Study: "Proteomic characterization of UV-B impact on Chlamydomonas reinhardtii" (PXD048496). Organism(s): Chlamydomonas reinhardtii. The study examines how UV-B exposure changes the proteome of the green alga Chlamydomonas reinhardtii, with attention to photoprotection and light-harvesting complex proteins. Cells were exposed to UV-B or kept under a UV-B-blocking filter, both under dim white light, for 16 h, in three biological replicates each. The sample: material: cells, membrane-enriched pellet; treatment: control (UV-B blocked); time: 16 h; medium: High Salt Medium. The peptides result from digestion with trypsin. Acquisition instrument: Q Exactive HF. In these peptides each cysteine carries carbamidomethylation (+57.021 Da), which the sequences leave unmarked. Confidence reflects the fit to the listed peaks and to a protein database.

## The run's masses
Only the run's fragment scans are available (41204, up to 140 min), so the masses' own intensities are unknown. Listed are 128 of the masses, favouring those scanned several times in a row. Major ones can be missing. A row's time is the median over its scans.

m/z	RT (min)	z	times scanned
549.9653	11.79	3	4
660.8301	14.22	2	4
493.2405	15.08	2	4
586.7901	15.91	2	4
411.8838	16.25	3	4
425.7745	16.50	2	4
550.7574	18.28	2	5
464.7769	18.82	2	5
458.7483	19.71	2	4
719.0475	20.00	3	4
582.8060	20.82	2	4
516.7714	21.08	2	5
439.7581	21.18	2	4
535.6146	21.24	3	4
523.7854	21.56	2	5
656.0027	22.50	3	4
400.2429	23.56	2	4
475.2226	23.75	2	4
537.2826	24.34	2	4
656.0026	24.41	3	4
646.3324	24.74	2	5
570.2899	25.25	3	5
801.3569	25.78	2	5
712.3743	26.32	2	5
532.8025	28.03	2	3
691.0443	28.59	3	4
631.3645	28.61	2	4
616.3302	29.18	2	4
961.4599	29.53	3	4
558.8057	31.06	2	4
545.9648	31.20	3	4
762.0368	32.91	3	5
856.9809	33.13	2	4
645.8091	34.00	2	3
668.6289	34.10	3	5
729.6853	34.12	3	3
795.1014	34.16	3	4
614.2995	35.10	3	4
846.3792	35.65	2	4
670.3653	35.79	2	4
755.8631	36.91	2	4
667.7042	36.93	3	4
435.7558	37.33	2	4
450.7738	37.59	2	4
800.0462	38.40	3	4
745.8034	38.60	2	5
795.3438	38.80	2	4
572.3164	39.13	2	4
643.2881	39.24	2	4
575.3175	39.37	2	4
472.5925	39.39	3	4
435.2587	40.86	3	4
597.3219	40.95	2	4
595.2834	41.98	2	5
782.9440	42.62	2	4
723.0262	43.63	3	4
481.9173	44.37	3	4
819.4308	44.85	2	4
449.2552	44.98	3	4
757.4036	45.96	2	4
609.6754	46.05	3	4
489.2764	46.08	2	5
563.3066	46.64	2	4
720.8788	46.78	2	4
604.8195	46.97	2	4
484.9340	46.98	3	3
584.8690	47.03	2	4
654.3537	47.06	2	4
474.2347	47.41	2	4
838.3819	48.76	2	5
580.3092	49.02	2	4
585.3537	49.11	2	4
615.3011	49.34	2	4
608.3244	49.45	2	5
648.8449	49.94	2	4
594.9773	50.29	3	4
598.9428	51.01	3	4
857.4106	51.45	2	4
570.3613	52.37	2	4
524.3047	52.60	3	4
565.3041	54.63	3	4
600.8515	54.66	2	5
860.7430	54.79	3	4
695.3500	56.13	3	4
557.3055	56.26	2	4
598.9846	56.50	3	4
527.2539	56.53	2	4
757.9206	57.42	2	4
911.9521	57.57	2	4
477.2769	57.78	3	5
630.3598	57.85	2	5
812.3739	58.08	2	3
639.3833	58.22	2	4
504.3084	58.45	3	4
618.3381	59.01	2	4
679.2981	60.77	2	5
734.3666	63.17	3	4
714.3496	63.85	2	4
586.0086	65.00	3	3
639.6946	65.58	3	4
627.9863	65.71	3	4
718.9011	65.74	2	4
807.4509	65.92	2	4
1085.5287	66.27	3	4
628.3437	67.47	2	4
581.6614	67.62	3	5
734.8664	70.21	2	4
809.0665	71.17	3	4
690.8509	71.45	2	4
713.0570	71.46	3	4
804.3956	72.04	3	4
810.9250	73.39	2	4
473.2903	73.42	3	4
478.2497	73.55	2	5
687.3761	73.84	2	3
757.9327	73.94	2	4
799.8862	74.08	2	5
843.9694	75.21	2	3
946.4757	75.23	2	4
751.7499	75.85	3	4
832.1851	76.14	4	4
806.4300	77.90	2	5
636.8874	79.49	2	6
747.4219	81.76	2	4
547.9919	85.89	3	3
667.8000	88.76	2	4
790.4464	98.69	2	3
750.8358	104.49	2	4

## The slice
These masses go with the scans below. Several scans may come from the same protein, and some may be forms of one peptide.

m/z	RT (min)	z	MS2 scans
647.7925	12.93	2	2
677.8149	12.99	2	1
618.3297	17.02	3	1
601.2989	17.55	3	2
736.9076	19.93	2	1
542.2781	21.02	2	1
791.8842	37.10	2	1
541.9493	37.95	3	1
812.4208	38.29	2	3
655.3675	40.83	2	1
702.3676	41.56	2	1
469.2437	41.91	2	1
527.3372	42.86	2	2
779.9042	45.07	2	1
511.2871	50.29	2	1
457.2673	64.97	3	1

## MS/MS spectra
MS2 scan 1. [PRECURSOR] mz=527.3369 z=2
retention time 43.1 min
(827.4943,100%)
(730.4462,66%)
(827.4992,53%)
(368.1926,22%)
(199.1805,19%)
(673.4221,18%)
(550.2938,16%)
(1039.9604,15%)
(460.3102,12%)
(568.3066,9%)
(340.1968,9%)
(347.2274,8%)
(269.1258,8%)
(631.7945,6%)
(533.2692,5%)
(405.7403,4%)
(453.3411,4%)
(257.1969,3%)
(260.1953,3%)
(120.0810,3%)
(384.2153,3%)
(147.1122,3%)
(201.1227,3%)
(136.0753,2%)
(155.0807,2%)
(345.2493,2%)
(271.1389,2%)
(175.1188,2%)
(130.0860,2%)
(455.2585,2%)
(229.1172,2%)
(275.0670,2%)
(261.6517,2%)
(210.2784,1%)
Peak annotations:
ion	m/z
y1-NH3	130.0860
y1	147.1122
int(PG)	155.0807
a2	199.1805
int(IS)	201.1227
y2	260.1953
int(PGN)	269.1258
int(GNV)	271.1389
y3	347.2274
int(PGNV)	368.1926
y8-NH3^2	405.7403
y4	460.3102
int(PGNVIS)	568.3066
y6	673.4221
y7	730.4462
y8	827.4992
Peptide call: LIPGNVISLK - confident

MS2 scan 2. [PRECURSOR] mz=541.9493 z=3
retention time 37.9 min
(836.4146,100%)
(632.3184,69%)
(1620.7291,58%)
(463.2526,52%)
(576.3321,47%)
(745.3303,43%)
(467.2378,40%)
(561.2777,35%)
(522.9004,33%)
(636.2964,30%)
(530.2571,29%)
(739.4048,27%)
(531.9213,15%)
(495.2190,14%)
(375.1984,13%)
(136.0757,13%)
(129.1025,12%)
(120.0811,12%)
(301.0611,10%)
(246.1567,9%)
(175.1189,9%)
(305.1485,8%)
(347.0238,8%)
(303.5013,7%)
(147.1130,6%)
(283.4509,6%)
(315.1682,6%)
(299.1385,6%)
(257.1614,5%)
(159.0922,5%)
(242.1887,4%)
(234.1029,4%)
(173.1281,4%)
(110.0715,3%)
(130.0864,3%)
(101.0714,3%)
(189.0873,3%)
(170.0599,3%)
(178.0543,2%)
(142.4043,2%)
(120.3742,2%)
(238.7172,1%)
Peak annotations:
ion	m/z
Imm-Q	101.0714
y1-H2O	129.1025
y1-NH3	130.0864
Imm-Y	136.0757
y1	147.1130
b2	189.0873
y2-H2O	257.1614
int(SIN)	315.1682
y4	463.2526
b5	530.2571
y5	576.3321
y6	739.4048
y7-NH3	836.4146
Peptide call: TSINNLQNYISTQK - fairly confident

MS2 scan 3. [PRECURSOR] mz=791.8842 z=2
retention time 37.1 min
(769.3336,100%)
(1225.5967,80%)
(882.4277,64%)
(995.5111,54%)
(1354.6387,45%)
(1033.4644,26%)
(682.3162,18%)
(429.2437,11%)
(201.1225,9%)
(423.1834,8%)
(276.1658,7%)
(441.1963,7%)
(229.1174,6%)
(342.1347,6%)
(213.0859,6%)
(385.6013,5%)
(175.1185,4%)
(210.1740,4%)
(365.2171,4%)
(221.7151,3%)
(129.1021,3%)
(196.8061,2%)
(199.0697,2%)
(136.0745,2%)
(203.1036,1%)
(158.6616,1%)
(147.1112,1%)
Peak annotations:
ion	m/z
Imm-Y	136.0745
y1	175.1185
a2	201.1225
b2	229.1174
y2	276.1658
b4-H2O	441.1963
y5	682.3162
y7	882.4277
y8	995.5111
y10	1225.5967
y11	1354.6387
Peptide call: EVETELLSNYETR - confident

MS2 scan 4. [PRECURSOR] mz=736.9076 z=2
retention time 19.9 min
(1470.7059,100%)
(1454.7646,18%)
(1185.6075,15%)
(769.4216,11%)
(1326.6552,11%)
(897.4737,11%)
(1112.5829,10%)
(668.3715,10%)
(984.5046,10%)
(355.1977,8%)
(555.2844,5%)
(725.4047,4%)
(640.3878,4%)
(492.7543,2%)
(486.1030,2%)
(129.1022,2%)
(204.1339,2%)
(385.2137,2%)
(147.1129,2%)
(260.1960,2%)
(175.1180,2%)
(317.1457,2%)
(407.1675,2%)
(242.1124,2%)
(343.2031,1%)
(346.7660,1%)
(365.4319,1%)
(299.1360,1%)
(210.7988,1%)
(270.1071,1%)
Peak annotations:
ion	m/z
y1-H2O	129.1022
y1	147.1129
y2	260.1960
int(TQS-H2O)	299.1360
int(TQS)	317.1457
b6^2	385.2137
b8^2	492.7543
b4	555.2844
b5	668.3715
b6	769.4216
b7	897.4737
b8	984.5046
b9	1112.5829
Peptide call: (+27.99)-RQELITQSQTLK - leaning

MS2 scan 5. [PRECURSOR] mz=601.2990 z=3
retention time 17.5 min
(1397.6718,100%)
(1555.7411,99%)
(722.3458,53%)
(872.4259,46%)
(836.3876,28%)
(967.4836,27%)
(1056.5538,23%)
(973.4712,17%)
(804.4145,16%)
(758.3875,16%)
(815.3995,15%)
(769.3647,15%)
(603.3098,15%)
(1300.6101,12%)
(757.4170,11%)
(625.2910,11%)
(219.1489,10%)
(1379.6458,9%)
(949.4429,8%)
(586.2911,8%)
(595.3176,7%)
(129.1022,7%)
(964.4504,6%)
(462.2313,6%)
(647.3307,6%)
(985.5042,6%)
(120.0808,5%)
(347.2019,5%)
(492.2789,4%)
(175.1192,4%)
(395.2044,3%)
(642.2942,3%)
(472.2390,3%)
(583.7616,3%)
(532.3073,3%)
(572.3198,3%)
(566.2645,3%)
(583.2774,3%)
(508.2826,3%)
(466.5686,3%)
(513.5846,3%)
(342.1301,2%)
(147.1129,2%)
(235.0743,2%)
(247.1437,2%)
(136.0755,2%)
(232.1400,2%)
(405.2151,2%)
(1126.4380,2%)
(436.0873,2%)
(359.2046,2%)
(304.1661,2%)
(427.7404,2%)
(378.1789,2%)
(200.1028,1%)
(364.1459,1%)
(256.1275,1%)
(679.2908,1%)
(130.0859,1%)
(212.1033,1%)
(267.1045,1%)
Peak annotations:
ion	m/z
Imm-F	120.0808
y1	175.1192
a2	219.1489
b2	247.1437
int(GTP)	256.1275
b3	304.1661
int(PED)	342.1301
y3	359.2046
b4	405.2151
y5	572.3198
y12^2	586.2911
y13-NH3^2	642.2942
b15^2	722.3458
y16-H2O^2	769.3647
y10	985.5042
y11	1056.5538
y13	1300.6101
y14-H2O	1379.6458
y14	1397.6718
y16	1555.7411
Peptide call: FVGTPEDAAAAAEGRPSR - confident
Probably co-isolated: KLDDSEFKNPYDTAR/3 at m/z 600.29, with y3 347.2019, y4 462.2313, b4 472.2390, y5 625.2910, y7 836.3876

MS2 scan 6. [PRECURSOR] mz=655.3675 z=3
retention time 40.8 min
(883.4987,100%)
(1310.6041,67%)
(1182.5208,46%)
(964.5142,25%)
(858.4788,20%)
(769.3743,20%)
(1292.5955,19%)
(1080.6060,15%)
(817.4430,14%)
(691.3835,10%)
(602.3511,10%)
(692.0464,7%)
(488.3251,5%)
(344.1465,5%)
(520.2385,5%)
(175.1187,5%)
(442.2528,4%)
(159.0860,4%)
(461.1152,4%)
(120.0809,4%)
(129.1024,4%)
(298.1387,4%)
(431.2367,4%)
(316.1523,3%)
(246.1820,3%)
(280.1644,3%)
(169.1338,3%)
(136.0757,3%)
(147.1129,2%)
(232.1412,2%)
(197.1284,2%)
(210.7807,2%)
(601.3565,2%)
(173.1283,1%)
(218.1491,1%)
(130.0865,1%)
Peak annotations: -
Peptide call: no confident match

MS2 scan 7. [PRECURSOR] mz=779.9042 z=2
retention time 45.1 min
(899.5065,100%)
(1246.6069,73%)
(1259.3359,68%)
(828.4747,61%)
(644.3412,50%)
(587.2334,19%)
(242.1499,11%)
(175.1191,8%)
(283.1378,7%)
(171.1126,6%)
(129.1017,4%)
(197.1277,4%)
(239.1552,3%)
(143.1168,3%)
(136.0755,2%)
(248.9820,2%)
Peak annotations:
ion	m/z
a2	143.1168
b2	171.1126
y1	175.1191
b3	242.1499
y6	644.3412
y8	828.4747
y9	899.5065
Peptide call: GLAATDMAALAAQQAR - fairly confident

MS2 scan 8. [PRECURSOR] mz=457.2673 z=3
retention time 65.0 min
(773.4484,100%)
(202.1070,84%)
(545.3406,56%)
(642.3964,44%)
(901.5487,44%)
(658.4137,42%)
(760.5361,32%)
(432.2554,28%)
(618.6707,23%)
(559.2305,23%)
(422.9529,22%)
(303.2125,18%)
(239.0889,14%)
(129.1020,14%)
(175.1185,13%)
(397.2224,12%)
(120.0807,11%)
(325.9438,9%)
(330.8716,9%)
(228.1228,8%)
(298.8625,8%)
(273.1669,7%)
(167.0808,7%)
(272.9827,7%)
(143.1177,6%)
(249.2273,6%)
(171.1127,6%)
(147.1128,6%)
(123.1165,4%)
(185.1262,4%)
Peak annotations:
ion	m/z
y1	175.1185
y2	303.2125
y3	432.2554
y4	545.3406
y5	658.4137
y6	773.4484
y7	901.5487
Peptide call: (-17.03)-QMIIKDILEKR - confident

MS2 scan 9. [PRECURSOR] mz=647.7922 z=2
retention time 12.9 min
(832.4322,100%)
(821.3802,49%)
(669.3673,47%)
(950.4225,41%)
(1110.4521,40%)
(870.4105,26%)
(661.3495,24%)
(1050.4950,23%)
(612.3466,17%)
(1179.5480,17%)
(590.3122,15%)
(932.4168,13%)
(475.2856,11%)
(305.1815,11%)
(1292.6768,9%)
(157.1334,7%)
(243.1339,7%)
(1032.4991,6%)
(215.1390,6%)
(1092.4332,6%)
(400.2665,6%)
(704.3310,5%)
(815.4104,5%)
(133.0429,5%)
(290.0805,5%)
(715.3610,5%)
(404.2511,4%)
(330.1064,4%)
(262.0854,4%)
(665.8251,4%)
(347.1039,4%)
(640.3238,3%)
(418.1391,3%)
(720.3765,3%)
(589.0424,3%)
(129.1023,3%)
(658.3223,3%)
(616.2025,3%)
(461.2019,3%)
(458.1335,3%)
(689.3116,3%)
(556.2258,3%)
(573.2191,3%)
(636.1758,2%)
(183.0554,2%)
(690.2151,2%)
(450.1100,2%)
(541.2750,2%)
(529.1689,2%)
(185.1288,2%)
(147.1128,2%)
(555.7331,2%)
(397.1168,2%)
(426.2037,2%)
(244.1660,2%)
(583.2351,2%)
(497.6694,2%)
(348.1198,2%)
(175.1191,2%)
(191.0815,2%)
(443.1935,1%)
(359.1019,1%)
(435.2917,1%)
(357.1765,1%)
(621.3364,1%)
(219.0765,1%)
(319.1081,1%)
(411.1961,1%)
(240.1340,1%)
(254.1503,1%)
Peak annotations:
ion	m/z
y1-H2O	129.1023
Imm-C(cam)	133.0429
y1	147.1128
a2	157.1334
b2	185.1288
y3	305.1815
int(CAD)	347.1039
int(ADAV)	357.1765
y4	404.2511
y8^2	411.1961
int(CADA)	418.1391
int(CEC)	450.1100
y5	475.2856
y10^2	555.7331
y6	590.3122
y7	661.3495
y8	821.3802
y9-H2O	932.4168
y9	950.4225
y10-H2O	1092.4332
y10	1110.4521
Peptide call: ALCECADAVSAK - confident

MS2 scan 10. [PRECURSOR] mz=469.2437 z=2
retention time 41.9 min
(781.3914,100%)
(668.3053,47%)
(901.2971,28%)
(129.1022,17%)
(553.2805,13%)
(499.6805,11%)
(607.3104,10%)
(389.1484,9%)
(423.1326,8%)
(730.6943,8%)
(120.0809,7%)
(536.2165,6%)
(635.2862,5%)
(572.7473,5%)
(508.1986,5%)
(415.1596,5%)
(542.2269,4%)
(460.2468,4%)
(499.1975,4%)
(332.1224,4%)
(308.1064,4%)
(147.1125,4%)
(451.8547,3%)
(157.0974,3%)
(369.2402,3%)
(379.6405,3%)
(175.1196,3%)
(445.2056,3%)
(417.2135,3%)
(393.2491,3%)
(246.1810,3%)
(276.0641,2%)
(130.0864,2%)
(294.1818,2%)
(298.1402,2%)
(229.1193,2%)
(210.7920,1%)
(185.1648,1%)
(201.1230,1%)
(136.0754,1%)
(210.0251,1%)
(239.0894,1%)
Peak annotations:
ion	m/z
Imm-F	120.0809
a2	129.1022
y1-NH3	130.0864
y1	147.1125
b2	157.0974
int(LD-CO)	201.1230
int(LD)	229.1193
y2	246.1810
int(DC)	276.0641
int(CF)	308.1064
int(LDC)	389.1484
y3	393.2491
int(DCF)	423.1326
int(LDCF)	536.2165
y4	553.2805
y5	668.3053
y6	781.3914
Peptide call: GVLDCFVK - confident

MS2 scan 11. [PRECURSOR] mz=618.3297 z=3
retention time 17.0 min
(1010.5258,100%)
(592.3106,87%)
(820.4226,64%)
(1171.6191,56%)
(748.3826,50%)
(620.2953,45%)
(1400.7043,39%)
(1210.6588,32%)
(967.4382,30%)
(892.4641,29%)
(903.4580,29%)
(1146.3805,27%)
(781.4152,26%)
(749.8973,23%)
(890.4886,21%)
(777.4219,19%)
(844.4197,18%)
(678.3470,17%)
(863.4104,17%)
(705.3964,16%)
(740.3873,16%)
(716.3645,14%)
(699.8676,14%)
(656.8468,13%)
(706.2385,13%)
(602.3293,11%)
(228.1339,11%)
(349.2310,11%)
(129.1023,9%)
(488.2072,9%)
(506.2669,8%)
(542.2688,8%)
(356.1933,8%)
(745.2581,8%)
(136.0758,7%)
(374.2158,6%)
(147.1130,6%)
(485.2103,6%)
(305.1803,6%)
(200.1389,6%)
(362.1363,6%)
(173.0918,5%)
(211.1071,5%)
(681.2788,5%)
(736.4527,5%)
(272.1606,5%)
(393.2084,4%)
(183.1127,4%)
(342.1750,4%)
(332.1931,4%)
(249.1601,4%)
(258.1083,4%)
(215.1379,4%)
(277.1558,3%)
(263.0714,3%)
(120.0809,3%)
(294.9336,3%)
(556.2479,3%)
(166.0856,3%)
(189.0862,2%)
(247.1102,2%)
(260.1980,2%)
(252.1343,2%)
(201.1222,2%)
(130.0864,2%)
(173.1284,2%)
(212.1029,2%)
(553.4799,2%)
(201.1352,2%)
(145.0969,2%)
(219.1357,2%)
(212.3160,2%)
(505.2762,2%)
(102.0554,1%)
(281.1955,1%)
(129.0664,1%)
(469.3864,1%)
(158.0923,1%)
Peak annotations:
ion	m/z
Imm-F	120.0809
y1-H2O	129.1023
y1-NH3	130.0864
y1	147.1130
a2	200.1389
b2-NH3	211.1071
b2	228.1339
y3	305.1803
int(NQV)	342.1750
b3	356.1933
y13^2	699.8676
y14-H2O^2	740.3873
y7	781.4152
y8-NH3	892.4641
y9	1010.5258
y11	1210.6588
Peptide call: LNQVSTSLTQNSFKGTK - confident

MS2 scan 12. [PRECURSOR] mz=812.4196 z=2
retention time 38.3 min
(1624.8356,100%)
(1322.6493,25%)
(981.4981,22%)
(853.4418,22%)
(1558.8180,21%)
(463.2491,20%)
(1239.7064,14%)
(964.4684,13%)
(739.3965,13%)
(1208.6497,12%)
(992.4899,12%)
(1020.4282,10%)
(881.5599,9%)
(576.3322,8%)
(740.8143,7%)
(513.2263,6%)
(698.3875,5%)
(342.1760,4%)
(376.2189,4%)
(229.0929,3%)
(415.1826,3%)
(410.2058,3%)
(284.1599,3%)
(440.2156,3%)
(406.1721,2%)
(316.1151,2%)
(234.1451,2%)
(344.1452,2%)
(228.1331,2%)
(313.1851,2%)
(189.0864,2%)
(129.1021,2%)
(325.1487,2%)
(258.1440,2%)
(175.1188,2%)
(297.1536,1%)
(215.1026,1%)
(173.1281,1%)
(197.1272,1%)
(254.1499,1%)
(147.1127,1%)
Same neutral mass as scan 2, in a different charge state and at about the same time. Recurring here: scan 2's b2, y1, y4, y5 and y6.
Peak annotations:
ion	m/z
y1-H2O	129.1021
y1	147.1127
b2	189.0864
int(IN)	228.1331
int(NN)	229.0929
y2-NH3	258.1440
b3-H2O	284.1599
int(INN)	342.1760
y3	376.2189
int(QNY)	406.1721
y4	463.2491
b5-NH3	513.2263
y5	576.3322
y6	739.3965
y7	853.4418
y8-NH3	964.4684
y8	981.4981
Peptide call: TSINNLQNYISTQK - confident

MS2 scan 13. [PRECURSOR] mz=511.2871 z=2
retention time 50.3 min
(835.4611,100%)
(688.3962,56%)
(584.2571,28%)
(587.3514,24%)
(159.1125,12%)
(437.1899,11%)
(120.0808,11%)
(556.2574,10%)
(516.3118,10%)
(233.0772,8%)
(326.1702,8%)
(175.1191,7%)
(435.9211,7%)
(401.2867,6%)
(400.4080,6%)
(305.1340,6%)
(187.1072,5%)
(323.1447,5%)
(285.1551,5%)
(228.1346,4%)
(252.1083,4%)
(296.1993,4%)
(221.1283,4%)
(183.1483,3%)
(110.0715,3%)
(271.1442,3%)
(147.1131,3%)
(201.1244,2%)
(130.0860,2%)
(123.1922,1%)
Peak annotations:
ion	m/z
Imm-F	120.0808
a2	159.1125
y1	175.1191
b2	187.1072
y3	401.2867
y4	516.3118
y5	587.3514
y6	688.3962
y7	835.4611
Peptide call: SVFTADLLR - confident

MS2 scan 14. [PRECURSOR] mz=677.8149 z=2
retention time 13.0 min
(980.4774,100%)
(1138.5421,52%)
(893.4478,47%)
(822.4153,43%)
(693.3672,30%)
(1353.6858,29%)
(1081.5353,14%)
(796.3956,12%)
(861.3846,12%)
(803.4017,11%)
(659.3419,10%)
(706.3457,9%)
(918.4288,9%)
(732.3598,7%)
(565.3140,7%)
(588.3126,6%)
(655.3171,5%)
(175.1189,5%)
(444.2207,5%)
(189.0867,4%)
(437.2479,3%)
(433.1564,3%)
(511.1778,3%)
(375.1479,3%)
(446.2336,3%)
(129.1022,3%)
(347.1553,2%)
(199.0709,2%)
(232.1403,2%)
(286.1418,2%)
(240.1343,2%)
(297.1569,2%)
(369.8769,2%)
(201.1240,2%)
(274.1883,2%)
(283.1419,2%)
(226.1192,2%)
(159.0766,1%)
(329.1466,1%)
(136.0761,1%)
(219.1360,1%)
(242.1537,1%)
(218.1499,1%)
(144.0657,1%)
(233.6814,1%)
Peak annotations:
ion	m/z
Imm-Y	136.0761
int(TG)	159.0766
y1	175.1189
a2	189.0867
b2-H2O	199.0709
y2	274.1883
int(AEQ)	329.1466
a4	347.1553
b4	375.1479
y3	437.2479
y4	565.3140
y5	693.3672
y6	822.4153
y7	893.4478
y8	980.4774
y9	1081.5353
y10	1138.5421
Peptide call: DTGTSAEQQYVR - confident

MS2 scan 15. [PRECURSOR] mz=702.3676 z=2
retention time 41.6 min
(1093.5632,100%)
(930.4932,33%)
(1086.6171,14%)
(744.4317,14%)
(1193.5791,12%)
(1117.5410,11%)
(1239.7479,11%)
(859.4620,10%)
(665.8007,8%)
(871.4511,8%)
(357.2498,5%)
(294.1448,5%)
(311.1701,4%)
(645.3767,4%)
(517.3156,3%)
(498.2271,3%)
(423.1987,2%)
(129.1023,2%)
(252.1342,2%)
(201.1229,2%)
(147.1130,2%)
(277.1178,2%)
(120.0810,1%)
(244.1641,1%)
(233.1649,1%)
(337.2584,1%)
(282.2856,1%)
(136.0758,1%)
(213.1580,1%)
Peak annotations:
ion	m/z
Imm-Y	136.0758
int(SL)	201.1229
b3-NH3	294.1448
b3	311.1701
y5	517.3156
y7	744.4317
y8	859.4620
y9	930.4932
y10	1093.5632
Peptide call: NPVYADNLASLAR - fairly confident

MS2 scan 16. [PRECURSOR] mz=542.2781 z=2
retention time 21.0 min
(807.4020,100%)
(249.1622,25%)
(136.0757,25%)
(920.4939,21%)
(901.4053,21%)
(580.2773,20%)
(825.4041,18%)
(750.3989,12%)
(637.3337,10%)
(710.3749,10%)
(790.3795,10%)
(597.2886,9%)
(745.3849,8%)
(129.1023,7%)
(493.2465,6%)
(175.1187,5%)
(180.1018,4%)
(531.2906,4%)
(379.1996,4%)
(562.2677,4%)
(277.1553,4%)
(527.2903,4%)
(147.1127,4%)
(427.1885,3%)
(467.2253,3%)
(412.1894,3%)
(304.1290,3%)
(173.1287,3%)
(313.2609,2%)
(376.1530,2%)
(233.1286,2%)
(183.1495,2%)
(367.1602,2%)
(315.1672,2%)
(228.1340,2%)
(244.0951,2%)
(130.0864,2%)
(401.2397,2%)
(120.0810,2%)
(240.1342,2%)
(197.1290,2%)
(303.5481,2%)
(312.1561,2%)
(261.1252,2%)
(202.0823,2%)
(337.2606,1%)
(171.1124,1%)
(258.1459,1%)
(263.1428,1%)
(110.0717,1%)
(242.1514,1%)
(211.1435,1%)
Peak annotations:
ion	m/z
y1-H2O	129.1023
y1-NH3	130.0864
Imm-Y	136.0757
y1	147.1127
int(LG)	171.1124
int(SN)	202.0823
int(LGG)	228.1340
int(GIS-H2O)	240.1342
a2	249.1622
int(GIS)	258.1459
b2	277.1553
int(ISN)	315.1672
y3	379.1996
y4	493.2465
y5-H2O	562.2677
y5	580.2773
y8-NH3	790.3795
y8	807.4020
y9	920.4939
Peptide call: YLGGISNMTK - confident
Probably co-isolated: IM(+15.99)DISSFEK/2 at m/z 543.26, with b2 261.1252, b3 376.1530, y5 597.2886, y6 710.3749, y7 825.4041

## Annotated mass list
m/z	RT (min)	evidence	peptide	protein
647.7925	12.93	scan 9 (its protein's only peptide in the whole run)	ALCECADAVSAK	Amino acid transporter transmembrane domain-containing protein (A8IF06) (rests on one peptide)
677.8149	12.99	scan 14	DTGTSAEQQYVR	Cullin family profile domain-containing protein (A0A2K3CR94)
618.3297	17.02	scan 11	LNQVSTSLTQNSFKGTK	rps2
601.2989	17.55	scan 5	FVGTPEDAAAAAEGRPSR	NAD(P)-binding domain-containing protein (A0A2K3D072)
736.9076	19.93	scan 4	(+27.99)-RQELITQSQTLK (uncertain)	rps2, if the peptide is right
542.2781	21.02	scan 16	YLGGISNMTK	rps2
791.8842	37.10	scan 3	EVETELLSNYETR	Cullin family profile domain-containing protein (A0A2K3CR94)
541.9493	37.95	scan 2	TSINNLQNYISTQK	rps2
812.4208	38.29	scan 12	TSINNLQNYISTQK	rps2
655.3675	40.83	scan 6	no label	-
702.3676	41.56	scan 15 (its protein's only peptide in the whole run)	NPVYADNLASLAR	Palmitoyl-protein thioesterase 1 (A0A2K3CVV7) (rests on one peptide)
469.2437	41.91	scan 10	GVLDCFVK	Uncharacterized protein (A8J1X0)
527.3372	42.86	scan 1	LIPGNVISLK	rps2
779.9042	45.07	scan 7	GLAATDMAALAAQQAR	NAD(P)-binding domain-containing protein (A0A2K3D072)
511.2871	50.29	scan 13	SVFTADLLR	NAD(P)-binding domain-containing protein (A0A2K3D072)
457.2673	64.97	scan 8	(-17.03)-QMIIKDILEKR	rps2

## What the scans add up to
- Scans 1, 2, 8, 11, 12 and 16: 5 peptides of Small ribosomal subunit protein uS2c (rps2, A0A218N8X3). These scans cover residues 29-38, 174-190, 446-456, 673-686 and 813-822 of its 910 residues. Scan 4 may belong here too.
- Scans 3 and 14: 2 peptides of Cullin family profile domain-containing protein (CHLRE_17g734400v5, A0A2K3CR94). These scans cover residues 251-263 and 339-350 of its 747 residues.
- Scans 5, 7 and 13: 3 peptides of NAD(P)-binding domain-containing protein (CHLRE_13g578650v5, A0A2K3D072). These scans cover residues 223-231, 283-300 and 441-456 of its 610 residues.